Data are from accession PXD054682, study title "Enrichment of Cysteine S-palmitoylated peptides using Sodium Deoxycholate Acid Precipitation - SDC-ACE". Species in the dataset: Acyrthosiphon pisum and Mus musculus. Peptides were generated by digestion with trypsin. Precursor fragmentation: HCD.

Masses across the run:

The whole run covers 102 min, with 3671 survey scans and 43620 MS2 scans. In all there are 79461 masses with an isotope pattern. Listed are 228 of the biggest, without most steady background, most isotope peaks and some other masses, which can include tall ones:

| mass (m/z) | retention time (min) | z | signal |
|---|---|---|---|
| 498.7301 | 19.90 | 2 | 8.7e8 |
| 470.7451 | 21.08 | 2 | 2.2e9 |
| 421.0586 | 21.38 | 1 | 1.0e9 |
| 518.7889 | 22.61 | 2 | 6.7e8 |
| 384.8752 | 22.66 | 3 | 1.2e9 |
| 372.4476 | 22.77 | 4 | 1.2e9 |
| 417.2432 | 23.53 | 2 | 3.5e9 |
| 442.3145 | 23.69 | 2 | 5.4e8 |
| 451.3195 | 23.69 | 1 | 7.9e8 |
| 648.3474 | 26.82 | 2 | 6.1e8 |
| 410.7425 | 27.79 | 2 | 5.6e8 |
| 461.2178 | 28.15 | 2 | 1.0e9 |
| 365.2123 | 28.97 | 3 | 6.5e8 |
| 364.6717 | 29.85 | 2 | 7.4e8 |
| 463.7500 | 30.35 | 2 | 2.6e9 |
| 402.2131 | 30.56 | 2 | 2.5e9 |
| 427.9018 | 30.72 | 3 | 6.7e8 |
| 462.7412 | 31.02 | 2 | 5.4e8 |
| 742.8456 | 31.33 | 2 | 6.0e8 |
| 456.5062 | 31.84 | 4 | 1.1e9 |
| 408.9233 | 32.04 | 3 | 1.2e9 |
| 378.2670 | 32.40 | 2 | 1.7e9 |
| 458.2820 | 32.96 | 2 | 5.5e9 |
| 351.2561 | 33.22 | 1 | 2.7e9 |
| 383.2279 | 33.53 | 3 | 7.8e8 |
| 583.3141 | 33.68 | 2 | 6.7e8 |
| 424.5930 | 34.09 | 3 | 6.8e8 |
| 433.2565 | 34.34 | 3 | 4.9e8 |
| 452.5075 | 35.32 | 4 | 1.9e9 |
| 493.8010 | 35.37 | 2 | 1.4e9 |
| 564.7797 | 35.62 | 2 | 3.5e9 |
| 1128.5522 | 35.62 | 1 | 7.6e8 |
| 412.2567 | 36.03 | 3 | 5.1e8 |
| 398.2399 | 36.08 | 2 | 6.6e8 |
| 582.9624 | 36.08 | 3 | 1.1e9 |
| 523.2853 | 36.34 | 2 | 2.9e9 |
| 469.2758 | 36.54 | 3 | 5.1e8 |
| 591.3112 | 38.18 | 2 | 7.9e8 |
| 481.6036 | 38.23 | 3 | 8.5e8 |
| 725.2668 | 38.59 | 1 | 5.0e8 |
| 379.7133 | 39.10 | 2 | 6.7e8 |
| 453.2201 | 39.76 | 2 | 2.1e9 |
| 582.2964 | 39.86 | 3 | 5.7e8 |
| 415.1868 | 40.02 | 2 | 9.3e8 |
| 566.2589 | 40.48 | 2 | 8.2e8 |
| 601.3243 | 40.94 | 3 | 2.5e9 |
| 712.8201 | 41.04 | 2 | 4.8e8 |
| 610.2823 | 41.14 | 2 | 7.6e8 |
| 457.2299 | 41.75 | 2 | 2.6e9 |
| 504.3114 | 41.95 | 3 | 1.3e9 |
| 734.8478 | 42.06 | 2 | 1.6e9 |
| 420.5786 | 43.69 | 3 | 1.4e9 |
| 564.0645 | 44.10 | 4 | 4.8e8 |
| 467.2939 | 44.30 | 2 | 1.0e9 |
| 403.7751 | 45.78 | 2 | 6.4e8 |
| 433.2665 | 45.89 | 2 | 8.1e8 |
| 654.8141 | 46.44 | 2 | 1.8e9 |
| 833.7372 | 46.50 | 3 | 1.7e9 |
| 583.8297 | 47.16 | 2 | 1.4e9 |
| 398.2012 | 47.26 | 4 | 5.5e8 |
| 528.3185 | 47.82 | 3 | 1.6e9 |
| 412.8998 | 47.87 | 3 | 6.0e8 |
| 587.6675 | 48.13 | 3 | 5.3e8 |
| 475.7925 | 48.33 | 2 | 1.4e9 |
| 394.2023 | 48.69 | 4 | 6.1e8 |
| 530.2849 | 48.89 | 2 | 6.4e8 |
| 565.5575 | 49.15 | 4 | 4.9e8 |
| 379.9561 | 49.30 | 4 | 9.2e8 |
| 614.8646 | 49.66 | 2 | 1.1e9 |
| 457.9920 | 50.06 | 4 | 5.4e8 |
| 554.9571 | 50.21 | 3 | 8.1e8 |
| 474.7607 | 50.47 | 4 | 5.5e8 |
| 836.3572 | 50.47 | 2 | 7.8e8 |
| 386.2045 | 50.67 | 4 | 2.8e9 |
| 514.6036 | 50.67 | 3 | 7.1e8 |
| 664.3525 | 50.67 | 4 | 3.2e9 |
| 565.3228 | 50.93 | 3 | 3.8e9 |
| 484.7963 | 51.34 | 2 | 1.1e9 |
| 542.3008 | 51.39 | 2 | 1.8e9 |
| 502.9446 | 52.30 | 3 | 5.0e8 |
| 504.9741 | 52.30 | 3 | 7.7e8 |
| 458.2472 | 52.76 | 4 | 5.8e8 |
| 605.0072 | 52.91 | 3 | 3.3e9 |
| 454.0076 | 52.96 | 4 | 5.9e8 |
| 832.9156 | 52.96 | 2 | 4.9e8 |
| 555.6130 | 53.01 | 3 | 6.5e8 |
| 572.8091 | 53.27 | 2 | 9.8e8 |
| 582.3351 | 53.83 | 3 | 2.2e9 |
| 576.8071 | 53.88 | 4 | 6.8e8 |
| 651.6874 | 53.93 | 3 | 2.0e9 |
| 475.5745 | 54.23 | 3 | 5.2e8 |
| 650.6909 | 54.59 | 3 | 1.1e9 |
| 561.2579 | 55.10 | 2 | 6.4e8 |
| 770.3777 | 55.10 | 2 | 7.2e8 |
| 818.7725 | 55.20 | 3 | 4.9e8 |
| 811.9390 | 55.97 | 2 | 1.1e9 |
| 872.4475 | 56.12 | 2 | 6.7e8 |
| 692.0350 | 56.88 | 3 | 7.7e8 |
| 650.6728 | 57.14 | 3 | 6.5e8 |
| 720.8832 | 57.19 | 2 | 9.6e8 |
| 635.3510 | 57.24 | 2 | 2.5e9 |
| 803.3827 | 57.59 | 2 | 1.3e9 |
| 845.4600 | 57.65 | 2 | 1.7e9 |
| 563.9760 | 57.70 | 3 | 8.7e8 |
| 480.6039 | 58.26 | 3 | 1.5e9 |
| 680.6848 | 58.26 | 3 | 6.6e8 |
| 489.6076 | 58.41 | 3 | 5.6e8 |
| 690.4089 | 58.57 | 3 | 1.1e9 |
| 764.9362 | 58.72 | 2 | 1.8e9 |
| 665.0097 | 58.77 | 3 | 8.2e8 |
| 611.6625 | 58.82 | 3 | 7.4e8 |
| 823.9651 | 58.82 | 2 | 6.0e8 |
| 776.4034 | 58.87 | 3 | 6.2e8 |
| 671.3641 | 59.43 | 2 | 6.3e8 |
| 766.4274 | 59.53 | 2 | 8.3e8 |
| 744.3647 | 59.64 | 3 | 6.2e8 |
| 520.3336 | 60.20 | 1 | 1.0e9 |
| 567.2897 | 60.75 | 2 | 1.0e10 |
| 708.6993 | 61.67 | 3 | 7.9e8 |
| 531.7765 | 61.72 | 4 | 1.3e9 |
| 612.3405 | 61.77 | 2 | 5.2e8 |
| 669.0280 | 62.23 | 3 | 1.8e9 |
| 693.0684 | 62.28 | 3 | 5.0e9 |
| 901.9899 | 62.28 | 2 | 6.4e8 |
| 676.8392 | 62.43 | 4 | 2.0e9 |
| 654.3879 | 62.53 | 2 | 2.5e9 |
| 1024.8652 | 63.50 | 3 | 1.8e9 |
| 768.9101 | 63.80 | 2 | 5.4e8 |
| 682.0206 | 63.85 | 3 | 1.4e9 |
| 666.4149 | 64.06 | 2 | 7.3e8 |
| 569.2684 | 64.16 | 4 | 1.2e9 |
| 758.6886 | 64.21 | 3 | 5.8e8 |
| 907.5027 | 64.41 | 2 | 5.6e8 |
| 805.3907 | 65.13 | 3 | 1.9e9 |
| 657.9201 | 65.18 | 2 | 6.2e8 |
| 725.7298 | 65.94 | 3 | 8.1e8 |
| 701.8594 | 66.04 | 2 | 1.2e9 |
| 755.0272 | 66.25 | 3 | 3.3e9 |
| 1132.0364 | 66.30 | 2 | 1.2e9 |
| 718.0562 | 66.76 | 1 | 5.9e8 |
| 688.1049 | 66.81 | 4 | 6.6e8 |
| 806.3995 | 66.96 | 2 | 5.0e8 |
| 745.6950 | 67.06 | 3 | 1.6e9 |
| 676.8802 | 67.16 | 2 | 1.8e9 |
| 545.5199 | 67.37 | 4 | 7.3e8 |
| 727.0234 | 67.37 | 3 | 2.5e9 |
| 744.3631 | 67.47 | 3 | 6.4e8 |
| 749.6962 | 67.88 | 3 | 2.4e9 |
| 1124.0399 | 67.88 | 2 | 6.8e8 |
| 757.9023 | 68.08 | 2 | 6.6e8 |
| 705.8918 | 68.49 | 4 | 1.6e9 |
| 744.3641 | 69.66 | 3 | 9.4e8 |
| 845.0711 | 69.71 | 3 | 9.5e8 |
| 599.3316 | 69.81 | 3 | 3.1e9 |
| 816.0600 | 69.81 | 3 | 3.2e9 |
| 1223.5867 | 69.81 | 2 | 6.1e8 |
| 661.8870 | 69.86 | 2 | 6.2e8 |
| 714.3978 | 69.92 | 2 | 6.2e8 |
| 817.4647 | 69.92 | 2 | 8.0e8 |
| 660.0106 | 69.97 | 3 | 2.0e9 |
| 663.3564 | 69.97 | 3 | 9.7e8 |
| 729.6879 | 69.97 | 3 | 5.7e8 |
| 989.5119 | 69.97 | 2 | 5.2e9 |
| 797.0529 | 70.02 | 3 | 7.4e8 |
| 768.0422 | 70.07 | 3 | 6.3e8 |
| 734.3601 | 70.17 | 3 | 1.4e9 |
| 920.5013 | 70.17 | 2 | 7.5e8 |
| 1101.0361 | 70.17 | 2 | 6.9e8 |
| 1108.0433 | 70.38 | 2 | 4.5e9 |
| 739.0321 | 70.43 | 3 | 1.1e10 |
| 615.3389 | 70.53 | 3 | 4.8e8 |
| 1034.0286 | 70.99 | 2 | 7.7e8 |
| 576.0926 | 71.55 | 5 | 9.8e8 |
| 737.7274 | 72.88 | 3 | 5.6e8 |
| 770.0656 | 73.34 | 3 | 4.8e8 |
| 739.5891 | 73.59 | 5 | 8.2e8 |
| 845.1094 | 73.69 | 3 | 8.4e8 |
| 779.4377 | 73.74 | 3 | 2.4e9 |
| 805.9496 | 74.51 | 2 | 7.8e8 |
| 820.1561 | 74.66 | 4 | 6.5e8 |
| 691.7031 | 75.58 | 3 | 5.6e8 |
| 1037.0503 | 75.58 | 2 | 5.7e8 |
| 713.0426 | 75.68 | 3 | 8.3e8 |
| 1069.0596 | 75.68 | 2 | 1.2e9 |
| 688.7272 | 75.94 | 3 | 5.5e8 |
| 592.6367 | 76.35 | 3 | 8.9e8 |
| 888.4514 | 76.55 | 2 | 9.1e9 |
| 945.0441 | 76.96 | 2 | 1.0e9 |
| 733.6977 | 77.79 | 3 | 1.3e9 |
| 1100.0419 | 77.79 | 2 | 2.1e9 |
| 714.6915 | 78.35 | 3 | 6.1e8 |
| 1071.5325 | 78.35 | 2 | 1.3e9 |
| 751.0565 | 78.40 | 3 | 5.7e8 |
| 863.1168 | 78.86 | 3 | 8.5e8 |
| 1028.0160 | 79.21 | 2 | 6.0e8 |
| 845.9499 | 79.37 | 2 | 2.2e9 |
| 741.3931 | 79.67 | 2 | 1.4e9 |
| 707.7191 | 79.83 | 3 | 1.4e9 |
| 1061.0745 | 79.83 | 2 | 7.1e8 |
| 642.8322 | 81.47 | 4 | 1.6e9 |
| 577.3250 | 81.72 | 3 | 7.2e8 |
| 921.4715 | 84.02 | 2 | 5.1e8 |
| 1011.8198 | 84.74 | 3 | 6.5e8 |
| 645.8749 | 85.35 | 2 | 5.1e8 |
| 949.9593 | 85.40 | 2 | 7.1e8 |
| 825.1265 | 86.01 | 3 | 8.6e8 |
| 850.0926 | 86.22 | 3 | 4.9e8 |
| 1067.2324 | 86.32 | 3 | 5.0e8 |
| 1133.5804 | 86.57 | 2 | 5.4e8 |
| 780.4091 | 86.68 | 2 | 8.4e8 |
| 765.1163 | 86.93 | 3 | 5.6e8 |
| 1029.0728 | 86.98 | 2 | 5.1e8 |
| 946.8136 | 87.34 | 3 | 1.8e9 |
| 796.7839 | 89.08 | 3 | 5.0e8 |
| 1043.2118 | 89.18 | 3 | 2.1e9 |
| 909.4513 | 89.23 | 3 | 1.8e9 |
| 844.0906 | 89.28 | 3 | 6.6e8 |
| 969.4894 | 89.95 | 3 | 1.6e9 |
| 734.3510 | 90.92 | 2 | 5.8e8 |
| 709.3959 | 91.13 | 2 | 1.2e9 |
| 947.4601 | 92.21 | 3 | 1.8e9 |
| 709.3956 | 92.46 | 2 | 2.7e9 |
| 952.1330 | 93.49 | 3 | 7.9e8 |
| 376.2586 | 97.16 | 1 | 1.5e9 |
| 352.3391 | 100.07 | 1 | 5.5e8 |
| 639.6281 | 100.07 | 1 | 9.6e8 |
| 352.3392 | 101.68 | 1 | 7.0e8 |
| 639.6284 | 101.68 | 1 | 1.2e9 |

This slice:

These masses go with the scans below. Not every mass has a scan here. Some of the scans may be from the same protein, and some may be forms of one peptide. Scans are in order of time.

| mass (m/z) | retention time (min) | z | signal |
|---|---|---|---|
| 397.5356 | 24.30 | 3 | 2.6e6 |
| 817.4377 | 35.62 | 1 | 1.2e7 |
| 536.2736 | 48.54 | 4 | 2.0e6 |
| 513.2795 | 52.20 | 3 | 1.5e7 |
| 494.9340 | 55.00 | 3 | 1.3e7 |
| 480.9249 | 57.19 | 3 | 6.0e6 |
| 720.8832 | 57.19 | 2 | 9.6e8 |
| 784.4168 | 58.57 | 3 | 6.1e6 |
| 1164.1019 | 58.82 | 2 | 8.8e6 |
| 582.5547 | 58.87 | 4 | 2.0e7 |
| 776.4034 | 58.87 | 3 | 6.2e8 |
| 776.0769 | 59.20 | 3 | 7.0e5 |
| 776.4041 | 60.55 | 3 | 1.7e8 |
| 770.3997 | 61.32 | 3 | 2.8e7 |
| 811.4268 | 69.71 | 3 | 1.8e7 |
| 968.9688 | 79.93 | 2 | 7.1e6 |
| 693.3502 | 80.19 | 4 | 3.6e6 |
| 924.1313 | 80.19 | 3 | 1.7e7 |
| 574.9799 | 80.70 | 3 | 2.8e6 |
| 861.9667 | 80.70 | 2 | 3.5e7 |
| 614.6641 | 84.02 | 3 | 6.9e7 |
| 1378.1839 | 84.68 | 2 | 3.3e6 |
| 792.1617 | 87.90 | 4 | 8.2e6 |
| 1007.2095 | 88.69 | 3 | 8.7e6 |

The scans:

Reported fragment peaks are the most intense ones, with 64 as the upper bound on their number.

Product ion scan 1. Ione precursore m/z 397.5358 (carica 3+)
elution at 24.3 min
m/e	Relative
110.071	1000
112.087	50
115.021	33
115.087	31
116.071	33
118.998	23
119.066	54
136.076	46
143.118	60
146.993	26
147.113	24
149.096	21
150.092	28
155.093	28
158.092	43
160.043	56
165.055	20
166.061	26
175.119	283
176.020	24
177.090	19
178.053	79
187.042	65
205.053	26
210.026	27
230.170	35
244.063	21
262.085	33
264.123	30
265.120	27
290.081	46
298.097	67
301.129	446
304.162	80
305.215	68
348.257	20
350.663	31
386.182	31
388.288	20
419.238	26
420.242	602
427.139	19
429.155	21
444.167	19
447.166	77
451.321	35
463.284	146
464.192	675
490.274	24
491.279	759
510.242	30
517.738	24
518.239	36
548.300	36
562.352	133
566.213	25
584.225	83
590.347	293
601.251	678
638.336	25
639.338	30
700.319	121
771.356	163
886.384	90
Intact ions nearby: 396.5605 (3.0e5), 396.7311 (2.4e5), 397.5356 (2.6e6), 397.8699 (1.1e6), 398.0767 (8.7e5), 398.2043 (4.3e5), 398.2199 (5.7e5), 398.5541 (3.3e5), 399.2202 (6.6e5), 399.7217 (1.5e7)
What each peak is: 175.119 [y1]; 304.162 [y2]; 464.192 [y3]; 601.251 [y4]; 301.129 [y4++]; 700.319 [y5]; 350.663 [y5++]; 771.356 [y6]; 386.182 [y6++]; 420.242 [b1]; 491.279 [b2]; 590.347 [b3]; 158.092 [y1-NH3]; 447.166 [y3-NH3]; 584.225 [y4-NH3]; 463.284 [a2]; 562.352 [a3]; 262.085 [internal-C[Carbamidomethyl]E-CO]; 290.081 [internal-C[Carbamidomethyl]E]; 298.097 [internal-HC[Carbamidomethyl]]; 427.139 [internal-HC[Carbamidomethyl]E]; 110.071 [imm. H]; 112.087 [imm. R-NH3]; 305.215 [tag ion]
Possible identities:
1) [TMTpro]-DAVHC[Carbamidomethyl]ER, probability 0.99

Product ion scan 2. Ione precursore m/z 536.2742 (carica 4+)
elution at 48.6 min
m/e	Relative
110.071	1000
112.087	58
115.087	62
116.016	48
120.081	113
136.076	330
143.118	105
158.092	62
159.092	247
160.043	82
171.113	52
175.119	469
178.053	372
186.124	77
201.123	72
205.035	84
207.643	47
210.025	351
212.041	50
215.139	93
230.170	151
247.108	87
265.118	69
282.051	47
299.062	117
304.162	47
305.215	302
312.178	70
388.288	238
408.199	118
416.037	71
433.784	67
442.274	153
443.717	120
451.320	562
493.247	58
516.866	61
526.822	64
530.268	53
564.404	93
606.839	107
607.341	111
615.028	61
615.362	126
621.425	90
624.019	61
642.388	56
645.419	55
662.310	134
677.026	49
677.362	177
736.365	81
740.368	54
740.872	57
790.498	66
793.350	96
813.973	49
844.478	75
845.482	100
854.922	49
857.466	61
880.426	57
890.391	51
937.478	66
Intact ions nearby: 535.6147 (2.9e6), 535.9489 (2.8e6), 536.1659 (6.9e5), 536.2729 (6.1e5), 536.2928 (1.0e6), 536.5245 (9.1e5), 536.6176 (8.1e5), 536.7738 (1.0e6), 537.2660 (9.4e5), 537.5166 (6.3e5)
What each peak is: 175.119 [y1]; 304.162 [y2]; 662.310 [y5]; 793.350 [y6]; 854.922 [y10++]; 433.784 [b2++]; 526.822 [b3++]; 606.839 [b4++]; 158.092 [y1-NH3]; 110.071 [imm. H]; 112.087 [imm. R-NH3]; 159.092 [imm. W]; 305.215 [tag ion]; 607.341 [b4++ iso1]
Possible identities:
1) [TMTpro]-EK[TMTpro]WC[Carbamidomethyl]HMTQEER, probability 0.99

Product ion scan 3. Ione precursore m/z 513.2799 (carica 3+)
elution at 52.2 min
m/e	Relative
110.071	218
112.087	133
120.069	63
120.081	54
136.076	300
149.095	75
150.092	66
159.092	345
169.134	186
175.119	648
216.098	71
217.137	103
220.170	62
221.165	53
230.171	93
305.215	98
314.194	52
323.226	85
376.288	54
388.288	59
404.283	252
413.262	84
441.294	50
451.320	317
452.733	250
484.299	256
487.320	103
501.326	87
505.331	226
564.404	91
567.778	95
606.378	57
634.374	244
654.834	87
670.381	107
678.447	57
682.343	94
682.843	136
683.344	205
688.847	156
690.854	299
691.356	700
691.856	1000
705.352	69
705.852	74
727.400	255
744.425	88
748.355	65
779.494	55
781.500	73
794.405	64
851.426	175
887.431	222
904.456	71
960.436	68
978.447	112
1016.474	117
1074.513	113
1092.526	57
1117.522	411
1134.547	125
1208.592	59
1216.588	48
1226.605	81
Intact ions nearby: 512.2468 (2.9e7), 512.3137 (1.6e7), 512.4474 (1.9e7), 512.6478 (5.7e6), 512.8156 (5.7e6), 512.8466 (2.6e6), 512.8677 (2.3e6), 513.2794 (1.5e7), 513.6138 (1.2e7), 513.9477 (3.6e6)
What each peak is: 175.119 [y1]; 501.326 [y4]; 744.425 [y6]; 904.456 [y7]; 452.733 [y7++]; 1134.547 [y9]; 567.778 [y9++]; 404.283 [b1]; 505.331 [b2]; 634.374 [b3]; 794.405 [b4]; 851.426 [b5]; 314.194 [y2-NH3]; 413.262 [y3-NH3]; 484.299 [y4-NH3]; 670.381 [y5-NH3]; 727.400 [y6-NH3]; 887.431 [y7-NH3]; 1016.474 [y8-NH3]; 1117.522 [y9-NH3]; 487.320 [b2-H2O]; 376.288 [a1]; 606.378 [a3]; 112.087 [imm. R-NH3]; 159.092 [imm. W]; 305.215 [tag ion]
Possible identities:
1) [TMTpro]-VTEC[Carbamidomethyl]GWAVRR, probability 0.99

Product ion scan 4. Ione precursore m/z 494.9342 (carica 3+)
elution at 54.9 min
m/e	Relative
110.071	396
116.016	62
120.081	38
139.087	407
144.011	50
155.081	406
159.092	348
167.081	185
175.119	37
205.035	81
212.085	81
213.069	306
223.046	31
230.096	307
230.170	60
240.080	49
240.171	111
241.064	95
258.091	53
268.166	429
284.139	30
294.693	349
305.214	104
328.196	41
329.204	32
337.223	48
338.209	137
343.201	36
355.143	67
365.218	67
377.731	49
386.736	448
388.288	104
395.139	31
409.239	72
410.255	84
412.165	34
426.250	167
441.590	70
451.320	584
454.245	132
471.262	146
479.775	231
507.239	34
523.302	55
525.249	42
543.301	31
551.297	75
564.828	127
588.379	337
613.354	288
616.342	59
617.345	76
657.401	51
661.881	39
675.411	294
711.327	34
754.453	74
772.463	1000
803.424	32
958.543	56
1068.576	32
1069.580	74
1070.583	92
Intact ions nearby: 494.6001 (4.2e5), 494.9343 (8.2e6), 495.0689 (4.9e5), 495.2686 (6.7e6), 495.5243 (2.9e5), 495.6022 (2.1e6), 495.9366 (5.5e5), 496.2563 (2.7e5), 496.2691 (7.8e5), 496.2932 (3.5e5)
What each peak is: 451.320 [y1]; 588.379 [y2]; 294.693 [y2++]; 675.411 [y3]; 338.209 [y3++]; 772.463 [y4]; 386.736 [y4++]; 958.543 [y5]; 479.775 [y5++]; 564.828 [y7++]; 613.354 [y8++]; 409.239 [y8+++]; 661.881 [y9++]; 441.590 [y9+++]; 258.091 [b2]; 355.143 [b3]; 412.165 [b4]; 525.249 [b5]; 711.327 [b6]; 657.401 [y3-H2O]; 329.204 [y3-H2O++]; 754.453 [y4-H2O]; 377.731 [y4-H2O++]; 471.262 [y5-NH3++]; 240.080 [b2-H2O]; 507.239 [b5-H2O]; 230.096 [a2]; 155.081 [internal-PG]; 268.166 [internal-PGI]; 284.139 [internal-WP]; 365.218 [internal-PPGI]; 454.245 [internal-PGIW]; 551.297 [internal-PPGIW]; 110.071 [imm. H]; 159.092 [imm. W]; 305.214 [tag ion]
Possible identities:
1) C[Carbamidomethyl]PPGIWPSHK[TMTpro], probability 0.99

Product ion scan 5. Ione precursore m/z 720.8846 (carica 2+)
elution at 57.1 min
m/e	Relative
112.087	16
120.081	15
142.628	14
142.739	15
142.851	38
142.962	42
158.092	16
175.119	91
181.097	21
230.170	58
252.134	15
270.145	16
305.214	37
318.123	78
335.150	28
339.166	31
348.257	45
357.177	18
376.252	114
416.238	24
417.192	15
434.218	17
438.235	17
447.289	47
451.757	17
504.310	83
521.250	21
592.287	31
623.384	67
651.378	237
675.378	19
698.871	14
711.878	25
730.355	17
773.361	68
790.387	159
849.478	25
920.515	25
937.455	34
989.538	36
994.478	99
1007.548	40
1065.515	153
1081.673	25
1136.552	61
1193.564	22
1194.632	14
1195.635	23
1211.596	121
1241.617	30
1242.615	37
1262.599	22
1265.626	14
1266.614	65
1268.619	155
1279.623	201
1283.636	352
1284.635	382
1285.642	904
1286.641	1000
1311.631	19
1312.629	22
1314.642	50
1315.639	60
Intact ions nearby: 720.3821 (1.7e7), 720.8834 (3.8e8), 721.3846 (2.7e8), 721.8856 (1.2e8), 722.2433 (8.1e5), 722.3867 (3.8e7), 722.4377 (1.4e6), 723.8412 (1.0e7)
What each peak is: 175.119 [y1]; 335.150 [y2]; 434.218 [y3]; 521.250 [y4]; 592.287 [y5]; 790.387 [y7]; 937.455 [y8]; 994.478 [y9]; 1065.515 [y10]; 376.252 [b1]; 447.289 [b2]; 504.310 [b3]; 651.378 [b4]; 849.478 [b6]; 920.515 [b7]; 1007.548 [b8]; 158.092 [y1-NH3]; 318.123 [y2-NH3]; 417.192 [y3-NH3]; 773.361 [y7-NH3]; 989.538 [b8-H2O]; 348.257 [a1]; 623.384 [a4]; 711.878 [parent-H2O++]; 252.134 [internal-PTA-H2O]; 270.145 [internal-PTA]; 357.177 [internal-PTAS]; 112.087 [imm. R-NH3]; 120.081 [imm. F]; 305.214 [tag ion]
Possible identities:
1) [TMTpro]-AAGFPTASVC[Carbamidomethyl]R, probability 0.99

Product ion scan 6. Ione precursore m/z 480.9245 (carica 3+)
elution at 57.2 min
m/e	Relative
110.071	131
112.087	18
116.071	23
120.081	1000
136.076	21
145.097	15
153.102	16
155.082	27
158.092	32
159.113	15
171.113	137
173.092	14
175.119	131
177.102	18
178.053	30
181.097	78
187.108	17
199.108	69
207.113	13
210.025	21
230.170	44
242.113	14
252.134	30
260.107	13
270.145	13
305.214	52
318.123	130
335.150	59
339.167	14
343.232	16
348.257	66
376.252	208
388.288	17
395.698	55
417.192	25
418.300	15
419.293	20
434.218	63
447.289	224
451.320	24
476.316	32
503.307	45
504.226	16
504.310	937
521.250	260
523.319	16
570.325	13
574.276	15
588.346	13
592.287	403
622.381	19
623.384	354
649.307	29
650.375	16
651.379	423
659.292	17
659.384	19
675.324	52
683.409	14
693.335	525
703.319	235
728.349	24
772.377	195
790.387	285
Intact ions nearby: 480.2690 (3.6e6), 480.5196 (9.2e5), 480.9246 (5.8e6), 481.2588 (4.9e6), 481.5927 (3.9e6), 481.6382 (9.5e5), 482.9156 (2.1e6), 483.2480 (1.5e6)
Same neutral mass as scan 5, in a different charge state and at about the same time. Shared peaks include that scan's b3, b4, y1, y2, y3, y4, y5 and y7.
What each peak is: 175.119 [y1]; 335.150 [y2]; 434.218 [y3]; 521.250 [y4]; 592.287 [y5]; 693.335 [y6]; 790.387 [y7]; 395.698 [y7++]; 376.252 [b1]; 447.289 [b2]; 504.310 [b3]; 651.379 [b4]; 158.092 [y1-NH3]; 318.123 [y2-NH3]; 417.192 [y3-NH3]; 504.226 [y4-NH3]; 574.276 [y5-H2O]; 675.324 [y6-H2O]; 772.377 [y7-H2O]; 348.257 [a1]; 419.293 [a2]; 476.316 [a3]; 623.384 [a4]; 145.097 [internal-TA-CO]; 155.082 [internal-TA-H2O]; 159.113 [internal-SV-CO]; 171.113 [internal-PT-CO]; 173.092 [internal-TA]; 181.097 [internal-PT-H2O]; 187.108 [internal-SV]; 199.108 [internal-PT]; 252.134 [internal-PTA-H2O]; 260.107 [internal-VC[Carbamidomethyl]]; 270.145 [internal-PTA]; 112.087 [imm. R-NH3]; 120.081 [imm. F]; 305.214 [tag ion]
Possible identities:
1) [TMTpro]-AAGFPTASVC[Carbamidomethyl]R, probability 0.99

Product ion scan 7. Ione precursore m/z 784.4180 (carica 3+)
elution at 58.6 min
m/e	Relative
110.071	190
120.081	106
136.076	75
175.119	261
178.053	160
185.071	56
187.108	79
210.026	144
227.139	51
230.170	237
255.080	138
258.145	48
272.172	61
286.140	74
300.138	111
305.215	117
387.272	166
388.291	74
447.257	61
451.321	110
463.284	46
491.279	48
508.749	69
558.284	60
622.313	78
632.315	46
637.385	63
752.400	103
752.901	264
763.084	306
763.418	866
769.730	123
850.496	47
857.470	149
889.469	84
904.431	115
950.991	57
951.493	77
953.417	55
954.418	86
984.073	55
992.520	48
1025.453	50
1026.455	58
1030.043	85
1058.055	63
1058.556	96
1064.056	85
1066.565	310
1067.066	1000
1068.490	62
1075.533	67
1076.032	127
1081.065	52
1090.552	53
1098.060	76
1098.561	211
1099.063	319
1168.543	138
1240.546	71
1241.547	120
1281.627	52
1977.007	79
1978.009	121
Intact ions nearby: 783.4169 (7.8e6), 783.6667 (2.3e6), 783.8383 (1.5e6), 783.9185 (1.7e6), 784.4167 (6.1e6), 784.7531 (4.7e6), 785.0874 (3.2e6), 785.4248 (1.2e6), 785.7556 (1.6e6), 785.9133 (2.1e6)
What each peak is: 175.119 [y1]; 387.272 [y3]; 904.431 [y8]; 1168.543 [y10]; 1281.627 [y11]; 857.470 [y12++]; 491.279 [b2]; 632.315 [y11-H2O++]; 463.284 [a2]; 763.084 [parent-CH4SO+++]; 136.076 [imm. Y]; 305.215 [tag ion]
Possible identities:
1) [TMTpro]-GEM[Oxidation]K[TMTpro]ITYGQC[Carbamidomethyl]GDVLR, probability 0.90

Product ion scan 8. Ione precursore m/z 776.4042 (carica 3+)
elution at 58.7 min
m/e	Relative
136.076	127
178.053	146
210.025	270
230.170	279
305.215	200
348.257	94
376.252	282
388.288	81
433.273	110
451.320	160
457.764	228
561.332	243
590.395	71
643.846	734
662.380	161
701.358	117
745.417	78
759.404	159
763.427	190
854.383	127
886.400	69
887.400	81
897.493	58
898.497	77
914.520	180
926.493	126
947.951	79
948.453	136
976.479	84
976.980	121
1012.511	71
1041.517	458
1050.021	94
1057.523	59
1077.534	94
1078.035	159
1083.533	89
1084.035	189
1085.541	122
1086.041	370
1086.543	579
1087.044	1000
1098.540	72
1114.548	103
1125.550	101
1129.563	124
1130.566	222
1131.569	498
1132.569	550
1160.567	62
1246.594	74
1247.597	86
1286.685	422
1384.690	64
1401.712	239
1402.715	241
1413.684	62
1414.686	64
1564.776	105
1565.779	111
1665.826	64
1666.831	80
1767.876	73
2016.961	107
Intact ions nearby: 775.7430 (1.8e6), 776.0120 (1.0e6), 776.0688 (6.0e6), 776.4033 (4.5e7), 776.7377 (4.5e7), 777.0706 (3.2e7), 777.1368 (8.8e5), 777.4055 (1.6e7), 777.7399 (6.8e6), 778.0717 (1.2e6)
What each peak is: 451.320 [y1]; 914.520 [y4]; 457.764 [y4++]; 1286.685 [y8]; 643.846 [y8++]; 1401.712 [y9]; 701.358 [y9++]; 1564.776 [y10]; 1665.826 [y11]; 976.479 [y14++]; 376.252 [b1]; 433.273 [b2]; 561.332 [b3]; 662.380 [b4]; 763.427 [b5]; 926.493 [b6]; 1041.517 [b7]; 1098.540 [b8]; 1413.684 [b11]; 590.395 [y2-NH3]; 897.493 [y4-NH3]; 1384.690 [y9-NH3]; 745.417 [b5-H2O]; 348.257 [a1]; 898.497 [a6]; 136.076 [imm. Y]; 305.215 [tag ion]; 976.980 [y14++ iso1]; 1402.715 [y9 iso1]; 1414.686 [b11 iso1]; 1565.779 [y10 iso1]; 1666.831 [y11 iso1]
Possible identities:
1) [TMTpro]-AGQTTYN[Deamidated]GVTDC[Carbamidomethyl]FRK[TMTpro], probability 0.99

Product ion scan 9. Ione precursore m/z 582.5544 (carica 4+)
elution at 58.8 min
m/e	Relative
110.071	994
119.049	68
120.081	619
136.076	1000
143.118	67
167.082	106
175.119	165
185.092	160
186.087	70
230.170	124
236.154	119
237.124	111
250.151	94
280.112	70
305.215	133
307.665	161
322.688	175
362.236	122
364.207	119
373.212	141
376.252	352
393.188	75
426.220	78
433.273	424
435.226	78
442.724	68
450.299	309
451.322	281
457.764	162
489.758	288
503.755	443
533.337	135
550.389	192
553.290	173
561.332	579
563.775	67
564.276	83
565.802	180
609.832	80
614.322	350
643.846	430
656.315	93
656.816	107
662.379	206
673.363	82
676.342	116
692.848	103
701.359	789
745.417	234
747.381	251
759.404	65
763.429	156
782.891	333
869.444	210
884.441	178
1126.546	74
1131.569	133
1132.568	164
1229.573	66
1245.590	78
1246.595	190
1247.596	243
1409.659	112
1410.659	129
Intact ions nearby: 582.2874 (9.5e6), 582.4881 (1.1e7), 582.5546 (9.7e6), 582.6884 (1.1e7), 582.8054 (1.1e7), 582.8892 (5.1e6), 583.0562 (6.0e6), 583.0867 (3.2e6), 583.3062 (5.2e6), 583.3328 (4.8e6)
The same neutral mass as scan 8, at another charge and at about the same time. The peaks in common include scan 8's b2, b3, b4, b5, y1, y4++, y8++ and y9++.
What each peak is: 451.322 [y1]; 457.764 [y4++]; 565.802 [y6++]; 643.846 [y8++]; 701.359 [y9++]; 782.891 [y10++]; 376.252 [b1]; 433.273 [b2]; 561.332 [b3]; 662.379 [b4]; 763.429 [b5]; 692.848 [y9-NH3++]; 745.417 [b5-H2O]; 533.337 [a3]; 186.087 [internal-GQ]; 120.081 [imm. F]; 136.076 [imm. Y]; 305.215 [tag ion]
Possible identities:
1) [TMTpro]-AGQTTYN[Deamidated]GVTDC[Carbamidomethyl]FRK[TMTpro], probability 0.99

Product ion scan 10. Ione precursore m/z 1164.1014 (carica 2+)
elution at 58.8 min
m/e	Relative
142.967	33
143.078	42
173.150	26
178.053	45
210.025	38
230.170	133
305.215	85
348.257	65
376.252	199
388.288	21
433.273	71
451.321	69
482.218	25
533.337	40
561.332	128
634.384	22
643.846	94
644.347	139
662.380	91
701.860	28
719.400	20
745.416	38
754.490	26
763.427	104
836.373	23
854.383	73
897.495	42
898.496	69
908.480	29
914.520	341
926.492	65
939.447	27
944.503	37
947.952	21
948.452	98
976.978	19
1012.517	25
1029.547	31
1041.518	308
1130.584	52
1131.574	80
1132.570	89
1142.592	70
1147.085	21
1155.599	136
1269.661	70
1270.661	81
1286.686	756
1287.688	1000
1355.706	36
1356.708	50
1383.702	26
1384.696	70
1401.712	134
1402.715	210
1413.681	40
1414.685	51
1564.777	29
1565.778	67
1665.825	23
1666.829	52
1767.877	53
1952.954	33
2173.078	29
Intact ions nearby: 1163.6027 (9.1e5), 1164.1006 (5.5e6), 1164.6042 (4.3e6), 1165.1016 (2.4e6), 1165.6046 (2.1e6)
The same neutral mass as scan 9, at another charge and at about the same time. Shared peaks include that scan's b1, b2, b3, b4, b5, y1 and y8++.
What each peak is: 451.321 [y1]; 754.490 [y3]; 914.520 [y4]; 1029.547 [y5]; 1286.686 [y8]; 643.846 [y8++]; 1401.712 [y9]; 1564.777 [y10]; 1665.825 [y11]; 376.252 [b1]; 433.273 [b2]; 561.332 [b3]; 662.380 [b4]; 763.427 [b5]; 926.492 [b6]; 1041.518 [b7]; 1413.681 [b11]; 897.495 [y4-NH3]; 1012.517 [y5-NH3]; 1269.661 [y8-NH3]; 1383.702 [y9-H2O]; 1384.696 [y9-NH3]; 939.447 [y13-NH3++]; 745.416 [b5-H2O]; 908.480 [b6-H2O]; 348.257 [a1]; 533.337 [a3]; 634.384 [a4]; 898.496 [a6]; 1155.599 [parent-NH3++]; 305.215 [tag ion]; 644.347 [y8++ iso1]; 1270.661 [y8-NH3 iso1]; 1287.688 [y8 iso1]; 1402.715 [y9 iso1]; 1414.685 [b11 iso1]
Possible identities:
1) [TMTpro]-AGQTTYN[Deamidated]GVTDC[Carbamidomethyl]FRK[TMTpro], probability 0.99

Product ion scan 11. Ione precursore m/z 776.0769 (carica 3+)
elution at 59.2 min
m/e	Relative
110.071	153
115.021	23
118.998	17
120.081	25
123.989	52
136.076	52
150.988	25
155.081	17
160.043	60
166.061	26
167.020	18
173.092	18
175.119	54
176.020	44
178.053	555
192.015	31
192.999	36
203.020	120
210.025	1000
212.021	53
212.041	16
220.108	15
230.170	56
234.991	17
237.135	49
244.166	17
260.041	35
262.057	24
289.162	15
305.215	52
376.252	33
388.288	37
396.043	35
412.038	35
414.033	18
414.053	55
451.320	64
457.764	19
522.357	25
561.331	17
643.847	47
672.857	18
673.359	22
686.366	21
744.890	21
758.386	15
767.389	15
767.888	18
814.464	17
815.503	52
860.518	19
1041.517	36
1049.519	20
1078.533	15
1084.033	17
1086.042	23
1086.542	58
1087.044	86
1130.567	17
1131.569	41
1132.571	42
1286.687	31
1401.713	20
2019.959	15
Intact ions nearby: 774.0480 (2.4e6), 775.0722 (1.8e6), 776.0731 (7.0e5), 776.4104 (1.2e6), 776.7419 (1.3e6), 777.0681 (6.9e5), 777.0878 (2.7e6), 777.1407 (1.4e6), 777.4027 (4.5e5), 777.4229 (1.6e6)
Compared with scan 10, the neutral mass is about 0.98 Da lighter. The peaks in common include scan 10's b1, b3, y1, y8 and y8++.
What each peak is: 451.320 [y1]; 457.764 [y4++]; 1286.687 [y8]; 643.847 [y8++]; 376.252 [b1]; 561.331 [b3]; 120.081 [imm. F]; 136.076 [imm. Y]; 305.215 [tag ion]
Possible identities:
1) [TMTpro]-AGQTTYNGVTDC[Carbamidomethyl]FRK[TMTpro], probability 0.90

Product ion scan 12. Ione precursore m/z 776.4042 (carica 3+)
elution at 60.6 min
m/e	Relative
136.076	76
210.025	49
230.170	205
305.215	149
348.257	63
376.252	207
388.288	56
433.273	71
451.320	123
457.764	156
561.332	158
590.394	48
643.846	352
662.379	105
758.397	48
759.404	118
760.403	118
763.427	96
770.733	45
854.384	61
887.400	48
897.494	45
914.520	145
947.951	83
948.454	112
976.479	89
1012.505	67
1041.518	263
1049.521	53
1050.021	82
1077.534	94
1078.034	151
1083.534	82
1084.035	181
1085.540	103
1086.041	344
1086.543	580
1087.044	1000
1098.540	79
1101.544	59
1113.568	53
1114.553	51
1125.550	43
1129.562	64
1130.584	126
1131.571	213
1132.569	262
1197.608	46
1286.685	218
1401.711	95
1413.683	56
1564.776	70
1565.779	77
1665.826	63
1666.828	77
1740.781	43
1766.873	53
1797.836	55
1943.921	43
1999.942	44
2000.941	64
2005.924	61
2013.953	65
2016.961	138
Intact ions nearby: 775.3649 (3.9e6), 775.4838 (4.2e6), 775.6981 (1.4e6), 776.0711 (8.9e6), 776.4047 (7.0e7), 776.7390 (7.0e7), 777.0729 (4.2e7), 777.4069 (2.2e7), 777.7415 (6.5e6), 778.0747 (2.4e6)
The same precursor as scan 8, but 2 min later. The peaks in common include scan 8's y4, y4++, y8, y8++, y9, y10, y11 and y14++.
What each peak is: 451.320 [y1]; 914.520 [y4]; 457.764 [y4++]; 1286.685 [y8]; 643.846 [y8++]; 1401.711 [y9]; 1564.776 [y10]; 1665.826 [y11]; 1766.873 [y12]; 976.479 [y14++]; 376.252 [b1]; 433.273 [b2]; 561.332 [b3]; 662.379 [b4]; 763.427 [b5]; 1041.518 [b7]; 1098.540 [b8]; 1197.608 [b9]; 1413.683 [b11]; 590.394 [y2-NH3]; 897.494 [y4-NH3]; 1113.568 [y6-NH3]; 348.257 [a1]; 770.733 [parent-NH3+++]; 136.076 [imm. Y]; 305.215 [tag ion]; 1565.779 [y10 iso1]; 1666.828 [y11 iso1]
Possible identities:
1) [TMTpro]-AGQTTYN[Deamidated]GVTDC[Carbamidomethyl]FRK[TMTpro], probability 0.99

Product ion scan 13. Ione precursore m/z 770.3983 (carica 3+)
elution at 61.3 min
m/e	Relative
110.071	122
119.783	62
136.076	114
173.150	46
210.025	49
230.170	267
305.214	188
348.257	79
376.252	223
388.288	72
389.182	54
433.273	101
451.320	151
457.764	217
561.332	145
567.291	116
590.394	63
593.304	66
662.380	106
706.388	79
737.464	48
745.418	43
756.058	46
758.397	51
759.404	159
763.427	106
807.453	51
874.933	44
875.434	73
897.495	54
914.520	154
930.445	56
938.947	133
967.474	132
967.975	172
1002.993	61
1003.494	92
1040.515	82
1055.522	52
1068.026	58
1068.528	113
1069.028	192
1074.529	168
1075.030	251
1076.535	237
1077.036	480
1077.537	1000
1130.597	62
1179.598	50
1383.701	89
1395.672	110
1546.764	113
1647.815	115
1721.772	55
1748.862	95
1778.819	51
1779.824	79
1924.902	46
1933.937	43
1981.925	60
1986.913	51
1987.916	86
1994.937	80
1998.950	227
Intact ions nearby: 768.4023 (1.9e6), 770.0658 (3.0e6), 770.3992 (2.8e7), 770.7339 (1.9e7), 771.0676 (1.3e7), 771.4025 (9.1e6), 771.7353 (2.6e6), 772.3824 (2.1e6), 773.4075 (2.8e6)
Against scan 11, this peptide measures about 17.04 Da lighter. Shared peaks include scan 11's b1, b3, y1 and y4++.
What each peak is: 451.320 [y1]; 914.520 [y4]; 457.764 [y4++]; 1130.597 [y6]; 1383.701 [y9]; 1546.764 [y10]; 1647.815 [y11]; 1748.862 [y12]; 874.933 [y12++]; 1933.937 [y14]; 967.474 [y14++]; 376.252 [b1]; 433.273 [b2]; 561.332 [b3]; 662.380 [b4]; 763.427 [b5]; 1179.598 [b9]; 1395.672 [b11]; 590.394 [y2-NH3]; 737.464 [y3-NH3]; 897.495 [y4-NH3]; 930.445 [y13-NH3++]; 745.418 [b5-H2O]; 348.257 [a1]; 136.076 [imm. Y]; 305.214 [tag ion]; 875.434 [y12++ iso1]; 967.975 [y14++ iso1]
Possible identities:
1) [TMTpro]-AGQTTYN[Ammonia-loss]GVTDC[Carbamidomethyl]FRK[TMTpro], probability 0.70

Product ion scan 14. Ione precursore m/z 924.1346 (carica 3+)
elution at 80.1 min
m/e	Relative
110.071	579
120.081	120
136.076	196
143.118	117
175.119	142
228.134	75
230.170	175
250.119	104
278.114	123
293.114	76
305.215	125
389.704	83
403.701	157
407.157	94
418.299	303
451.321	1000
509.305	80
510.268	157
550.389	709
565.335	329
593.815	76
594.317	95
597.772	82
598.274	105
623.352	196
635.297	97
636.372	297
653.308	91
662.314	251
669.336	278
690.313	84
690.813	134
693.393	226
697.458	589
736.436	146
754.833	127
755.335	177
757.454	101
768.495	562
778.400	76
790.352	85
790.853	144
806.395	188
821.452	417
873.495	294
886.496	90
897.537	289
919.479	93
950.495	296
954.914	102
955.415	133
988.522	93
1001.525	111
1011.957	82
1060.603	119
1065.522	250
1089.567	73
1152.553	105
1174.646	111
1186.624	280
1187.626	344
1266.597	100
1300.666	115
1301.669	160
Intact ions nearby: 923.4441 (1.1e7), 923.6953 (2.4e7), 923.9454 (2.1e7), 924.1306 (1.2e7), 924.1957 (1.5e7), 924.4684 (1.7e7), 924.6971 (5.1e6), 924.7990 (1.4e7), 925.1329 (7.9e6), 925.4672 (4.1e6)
What each peak is: 451.321 [y1]; 550.389 [y2]; 697.458 [y3]; 768.495 [y4]; 897.537 [y5]; 1060.603 [y6]; 1174.646 [y7]; 418.299 [b1]; 565.335 [b2]; 636.372 [b3]; 693.393 [b4]; 821.452 [b5]; 950.495 [b6]; 1065.522 [b7]; 1152.553 [b8]; 1266.597 [b9]; 757.454 [b5-CH4SO]; 886.496 [b6-CH4SO]; 1001.525 [b7-CH4SO]; 228.134 [internal-IN]; 250.119 [internal-NY-CO]; 278.114 [internal-NY]; 293.114 [internal-YE]; 407.157 [internal-NYE]; 120.081 [imm. F]; 136.076 [imm. Y]; 305.215 [tag ion]
Possible identities:
1) [TMTpro]-LM[Oxidation]AGQEDSNGC[Carbamidomethyl]INYEAFVK[TMTpro], probability 0.90

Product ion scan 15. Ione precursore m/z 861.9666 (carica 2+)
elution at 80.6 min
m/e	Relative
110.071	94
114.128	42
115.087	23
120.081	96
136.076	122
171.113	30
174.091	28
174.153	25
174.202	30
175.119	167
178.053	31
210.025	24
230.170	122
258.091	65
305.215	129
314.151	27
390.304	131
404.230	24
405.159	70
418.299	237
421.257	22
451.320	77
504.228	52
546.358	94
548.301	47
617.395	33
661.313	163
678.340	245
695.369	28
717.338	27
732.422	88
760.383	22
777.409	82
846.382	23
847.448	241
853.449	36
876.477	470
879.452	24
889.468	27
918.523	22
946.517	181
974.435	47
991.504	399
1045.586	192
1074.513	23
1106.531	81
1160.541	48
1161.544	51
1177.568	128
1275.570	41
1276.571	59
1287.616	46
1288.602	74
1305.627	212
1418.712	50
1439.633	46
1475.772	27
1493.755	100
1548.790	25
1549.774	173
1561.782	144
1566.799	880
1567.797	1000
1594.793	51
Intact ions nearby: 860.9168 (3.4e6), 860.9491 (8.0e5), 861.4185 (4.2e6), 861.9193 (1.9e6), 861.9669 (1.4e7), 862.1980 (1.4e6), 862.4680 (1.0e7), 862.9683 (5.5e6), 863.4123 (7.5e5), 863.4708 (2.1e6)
What each peak is: 175.119 [y1]; 421.257 [y3]; 678.340 [y5]; 777.409 [y6]; 876.477 [y7]; 991.504 [y8]; 1106.531 [y9]; 1177.568 [y10]; 1305.627 [y11]; 418.299 [b1]; 546.358 [b2]; 617.395 [b3]; 732.422 [b4]; 847.448 [b5]; 946.517 [b6]; 1045.586 [b7]; 404.230 [y3-NH3]; 661.313 [y5-NH3]; 760.383 [y6-NH3]; 1160.541 [y10-NH3]; 1287.616 [y11-H2O]; 1288.602 [y11-NH3]; 390.304 [a1]; 918.523 [a6]; 853.449 [parent-NH3++]; 258.091 [internal-PC[Carbamidomethyl]]; 405.159 [internal-PC[Carbamidomethyl]F]; 504.228 [internal-VPC[Carbamidomethyl]F]; 120.081 [imm. F]; 305.215 [tag ion]; 1161.544 [y10-NH3 iso1]
Possible identities:
1) [TMTpro]-IQADDVVPC[Carbamidomethyl]FVR, probability 0.99

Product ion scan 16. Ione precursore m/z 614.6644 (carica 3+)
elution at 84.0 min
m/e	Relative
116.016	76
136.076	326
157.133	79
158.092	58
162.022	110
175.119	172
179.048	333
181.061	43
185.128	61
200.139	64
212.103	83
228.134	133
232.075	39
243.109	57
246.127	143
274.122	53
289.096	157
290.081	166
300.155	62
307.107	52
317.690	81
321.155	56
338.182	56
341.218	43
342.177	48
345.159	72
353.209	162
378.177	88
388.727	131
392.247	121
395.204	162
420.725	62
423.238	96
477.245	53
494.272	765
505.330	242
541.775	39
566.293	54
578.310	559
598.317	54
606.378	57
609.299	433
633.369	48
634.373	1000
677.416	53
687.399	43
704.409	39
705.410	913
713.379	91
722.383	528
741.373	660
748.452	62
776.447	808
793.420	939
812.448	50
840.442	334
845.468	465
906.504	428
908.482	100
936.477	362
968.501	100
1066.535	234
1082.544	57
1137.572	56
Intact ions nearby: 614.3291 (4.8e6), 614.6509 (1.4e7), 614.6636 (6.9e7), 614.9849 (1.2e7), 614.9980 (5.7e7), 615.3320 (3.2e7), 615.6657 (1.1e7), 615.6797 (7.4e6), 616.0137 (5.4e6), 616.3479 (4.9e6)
What each peak is: 175.119 [y1]; 338.182 [y2]; 395.204 [y3]; 494.272 [y4]; 609.299 [y5]; 722.383 [y6]; 793.420 [y7]; 906.504 [y8]; 1066.535 [y9]; 1137.572 [y10]; 392.247 [b1]; 505.330 [b2]; 634.373 [b3]; 705.410 [b4]; 776.447 [b5]; 936.477 [b6]; 158.092 [y1-NH3]; 321.155 [y2-NH3]; 378.177 [y3-NH3]; 477.245 [y4-NH3]; 687.399 [b4-H2O]; 606.378 [a3]; 677.416 [a4]; 748.452 [a5]; 908.482 [a6]; 157.133 [internal-LA-CO]; 185.128 [internal-LA]; 232.075 [internal-AC[Carbamidomethyl]]; 246.127 [internal-C[Carbamidomethyl]L-CO]; 274.122 [internal-C[Carbamidomethyl]L]; 300.155 [internal-ALD]; 345.159 [internal-AC[Carbamidomethyl]L]; 136.076 [imm. Y]
Possible identities:
1) [TMTpro]-SLEAAC[Carbamidomethyl]LALDVGYR, probability 0.99

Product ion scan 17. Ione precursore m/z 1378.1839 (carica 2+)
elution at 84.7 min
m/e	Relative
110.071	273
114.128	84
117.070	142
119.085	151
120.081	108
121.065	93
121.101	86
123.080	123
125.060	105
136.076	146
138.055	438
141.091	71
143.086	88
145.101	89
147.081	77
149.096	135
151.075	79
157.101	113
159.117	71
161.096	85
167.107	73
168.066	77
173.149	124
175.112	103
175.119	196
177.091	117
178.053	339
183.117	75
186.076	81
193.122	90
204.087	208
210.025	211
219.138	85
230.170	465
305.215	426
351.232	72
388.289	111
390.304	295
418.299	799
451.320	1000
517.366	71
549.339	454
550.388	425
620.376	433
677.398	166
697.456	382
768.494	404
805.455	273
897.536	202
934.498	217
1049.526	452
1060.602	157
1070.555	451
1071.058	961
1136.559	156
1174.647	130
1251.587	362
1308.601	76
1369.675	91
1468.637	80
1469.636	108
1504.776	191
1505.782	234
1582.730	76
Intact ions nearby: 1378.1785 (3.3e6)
Relative to scan 14, this peptide measures about 15.03 Da lighter. Recurring here: that scan's b1, y1, y2, y3, y4, y5, y6 and y7. Shifted by that mass: scan 14's b9 to 1251.587.
What each peak is: 451.320 [y1]; 550.388 [y2]; 697.456 [y3]; 768.494 [y4]; 897.536 [y5]; 1060.602 [y6]; 1174.647 [y7]; 1504.776 [y10]; 418.299 [b1]; 549.339 [b2]; 620.376 [b3]; 677.398 [b4]; 805.455 [b5]; 934.498 [b6]; 1049.526 [b7]; 1136.559 [b8]; 1251.587 [b9]; 1308.601 [b10]; 1468.637 [b11]; 390.304 [a1]; 1369.675 [parent-NH3++]; 120.081 [imm. F]; 136.076 [imm. Y]; 305.215 [tag ion]; 1469.636 [b11 iso1]; 1505.782 [y10 iso1]
Possible identities:
1) [TMTpro]-LMAGQEDSN[Deamidated]GC[Carbamidomethyl]INYEAFVK[TMTpro], probability 0.99

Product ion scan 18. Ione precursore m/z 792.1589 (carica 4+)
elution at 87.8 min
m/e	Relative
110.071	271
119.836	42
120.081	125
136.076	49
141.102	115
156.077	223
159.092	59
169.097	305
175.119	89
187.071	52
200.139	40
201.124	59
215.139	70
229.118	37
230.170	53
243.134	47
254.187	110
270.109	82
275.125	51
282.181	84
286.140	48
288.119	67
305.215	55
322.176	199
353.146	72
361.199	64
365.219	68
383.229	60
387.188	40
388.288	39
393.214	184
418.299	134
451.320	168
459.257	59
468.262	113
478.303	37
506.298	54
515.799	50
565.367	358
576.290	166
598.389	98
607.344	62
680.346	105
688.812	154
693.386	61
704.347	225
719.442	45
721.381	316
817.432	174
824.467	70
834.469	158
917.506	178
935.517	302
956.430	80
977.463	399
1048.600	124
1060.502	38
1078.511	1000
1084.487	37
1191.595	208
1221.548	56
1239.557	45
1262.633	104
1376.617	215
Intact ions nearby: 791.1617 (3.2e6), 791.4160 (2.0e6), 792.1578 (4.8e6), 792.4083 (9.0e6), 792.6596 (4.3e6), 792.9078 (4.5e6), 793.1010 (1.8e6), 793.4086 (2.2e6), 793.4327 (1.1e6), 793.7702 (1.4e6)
What each peak is: 156.077 [y1]; 1376.617 [y11]; 688.812 [y11++]; 418.299 [b1]; 565.367 [b2]; 719.442 [b4]; 834.469 [b5]; 935.517 [b6]; 1048.600 [b7]; 275.125 [y2-H2O]; 917.506 [b6-H2O]; 270.109 [internal-PGD]; 286.140 [internal-GEV]; 288.119 [internal-ETG]; 387.188 [internal-GDTI]; 110.071 [imm. H]; 120.081 [imm. F]; 305.215 [tag ion]
Possible identities:
1) [TMTpro]-IFPGDTILETGEVIPPMRDFPDQHH, probability 0.90

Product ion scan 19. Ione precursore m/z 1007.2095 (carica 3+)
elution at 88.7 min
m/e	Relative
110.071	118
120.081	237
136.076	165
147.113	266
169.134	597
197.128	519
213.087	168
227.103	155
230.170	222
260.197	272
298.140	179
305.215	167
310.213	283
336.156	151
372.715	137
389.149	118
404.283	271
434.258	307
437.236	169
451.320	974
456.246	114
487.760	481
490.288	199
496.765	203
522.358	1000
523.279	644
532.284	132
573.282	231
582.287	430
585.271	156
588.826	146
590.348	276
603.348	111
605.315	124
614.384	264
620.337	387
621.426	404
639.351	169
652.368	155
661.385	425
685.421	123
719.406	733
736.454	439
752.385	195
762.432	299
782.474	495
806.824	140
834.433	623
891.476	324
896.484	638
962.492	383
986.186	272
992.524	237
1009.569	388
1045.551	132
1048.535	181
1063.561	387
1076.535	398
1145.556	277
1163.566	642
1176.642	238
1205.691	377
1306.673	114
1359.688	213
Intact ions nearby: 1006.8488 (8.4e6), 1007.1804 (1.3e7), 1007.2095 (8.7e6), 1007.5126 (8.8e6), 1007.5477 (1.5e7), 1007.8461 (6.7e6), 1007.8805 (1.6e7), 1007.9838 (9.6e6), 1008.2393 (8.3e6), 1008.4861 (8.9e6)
What each peak is: 451.320 [y1]; 522.358 [y2]; 621.426 [y3]; 736.454 [y4]; 896.484 [y5]; 1009.569 [y6]; 1205.691 [y8]; 603.348 [y8++]; 434.258 [b1]; 620.337 [b2]; 719.406 [b3]; 834.433 [b4]; 962.492 [b5]; 1076.535 [b6]; 1163.566 [b7]; 1359.688 [b9]; 1145.556 [b7-H2O]; 1048.535 [a6]; 169.134 [internal-PV-CO]; 197.128 [internal-PV]; 213.087 [internal-DP]; 310.213 [internal-PVL]; 389.149 [internal-LC[Carbamidomethyl]D]; 456.246 [internal-LLND]; 585.271 [internal-PVLC[Carbamidomethyl]D]; 652.368 [internal-PVLLND]; 305.215 [tag ion]
Possible identities:
1) [TMTpro]-EWVDQNSPVLLNDPVLC[Carbamidomethyl]DVAK[TMTpro], probability 0.99

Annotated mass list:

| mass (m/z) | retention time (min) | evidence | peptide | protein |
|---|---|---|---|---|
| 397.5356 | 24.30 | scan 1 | [TMTpro]-DAVHC[Carbamidomethyl]ER | Kiaa0513 |
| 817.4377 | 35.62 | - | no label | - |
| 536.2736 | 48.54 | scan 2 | [TMTpro]-EK[TMTpro]WC[Carbamidomethyl]HMTQEER | Kiaa0513 |
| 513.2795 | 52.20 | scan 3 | [TMTpro]-VTEC[Carbamidomethyl]GWAVRR | Gak |
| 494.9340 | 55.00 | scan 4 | C[Carbamidomethyl]PPGIWPSHK[TMTpro] | Gak |
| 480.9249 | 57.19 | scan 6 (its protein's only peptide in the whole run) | [TMTpro]-AAGFPTASVC[Carbamidomethyl]R | Hykk (rests on one peptide) |
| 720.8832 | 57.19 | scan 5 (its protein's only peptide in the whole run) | [TMTpro]-AAGFPTASVC[Carbamidomethyl]R | Hykk (rests on one peptide) |
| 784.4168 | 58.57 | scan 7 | [TMTpro]-GEM[Oxidation]K[TMTpro]ITYGQC[Carbamidomethyl]GDVLR | Myl3 (or a close relative) |
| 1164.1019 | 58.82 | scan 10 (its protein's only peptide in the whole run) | [TMTpro]-AGQTTYN[Deamidated]GVTDC[Carbamidomethyl]FRK[TMTpro] | Slc25a13 (rests on one peptide) |
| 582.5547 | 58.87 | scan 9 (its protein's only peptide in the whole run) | [TMTpro]-AGQTTYN[Deamidated]GVTDC[Carbamidomethyl]FRK[TMTpro] | Slc25a13 (rests on one peptide) |
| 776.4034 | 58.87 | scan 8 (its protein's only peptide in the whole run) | [TMTpro]-AGQTTYN[Deamidated]GVTDC[Carbamidomethyl]FRK[TMTpro] | Slc25a13 (rests on one peptide) |
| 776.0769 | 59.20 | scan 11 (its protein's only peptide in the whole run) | [TMTpro]-AGQTTYNGVTDC[Carbamidomethyl]FRK[TMTpro] | Slc25a13 (rests on one peptide) |
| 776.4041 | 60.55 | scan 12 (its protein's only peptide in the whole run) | [TMTpro]-AGQTTYN[Deamidated]GVTDC[Carbamidomethyl]FRK[TMTpro] | Slc25a13 (rests on one peptide) |
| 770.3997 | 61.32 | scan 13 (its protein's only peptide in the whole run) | [TMTpro]-AGQTTYN[Ammonia-loss]GVTDC[Carbamidomethyl]FRK[TMTpro] (uncertain) | Slc25a13, if the peptide is right (rests on one peptide) |
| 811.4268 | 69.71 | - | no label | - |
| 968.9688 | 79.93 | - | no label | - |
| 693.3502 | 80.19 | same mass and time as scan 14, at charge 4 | [TMTpro]-LM[Oxidation]AGQEDSNGC[Carbamidomethyl]INYEAFVK[TMTpro] | Myl3 |
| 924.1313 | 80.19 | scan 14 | [TMTpro]-LM[Oxidation]AGQEDSNGC[Carbamidomethyl]INYEAFVK[TMTpro] | Myl3 |
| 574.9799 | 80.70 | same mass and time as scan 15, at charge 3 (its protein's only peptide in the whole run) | [TMTpro]-IQADDVVPC[Carbamidomethyl]FVR | Nos1 (rests on one peptide) |
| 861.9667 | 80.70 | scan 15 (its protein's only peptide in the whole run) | [TMTpro]-IQADDVVPC[Carbamidomethyl]FVR | Nos1 (rests on one peptide) |
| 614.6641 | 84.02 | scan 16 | [TMTpro]-SLEAAC[Carbamidomethyl]LALDVGYR | Akr1c13 |
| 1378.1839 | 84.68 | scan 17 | [TMTpro]-LMAGQEDSN[Deamidated]GC[Carbamidomethyl]INYEAFVK[TMTpro] | Myl3 |
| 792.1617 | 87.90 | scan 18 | [TMTpro]-IFPGDTILETGEVIPPMRDFPDQHH | Ndufb6 |
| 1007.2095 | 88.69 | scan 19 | [TMTpro]-EWVDQNSPVLLNDPVLC[Carbamidomethyl]DVAK[TMTpro] | Akr1c13 |

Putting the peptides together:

- Scans 1 and 2: 2 peptides of Uncharacterized protein KIAA0513 (Kiaa0513, Q8R0A7). These scans cover residues 309-315 and 334-344 of its 407 residues.
- Scans 3 and 4: 2 peptides of Cyclin-G-associated kinase (Gak, Q99KY4). These scans cover residues 467-476 and 542-551 of its 1305 residues.
- Scans 7, 14 and 17: 2 peptides of Myosin light chain 3 (Myl3, P09542). These scans cover residues 76-90 and 181-199 of its 204 residues. 1 of the peptides could also come from a close relative.
- Scans 16 and 19: 2 peptides of Aldo-keto reductase family 1 member C13 (Akr1c13, Q8VC28). These scans cover residues 34-47 and 226-246 of its 323 residues.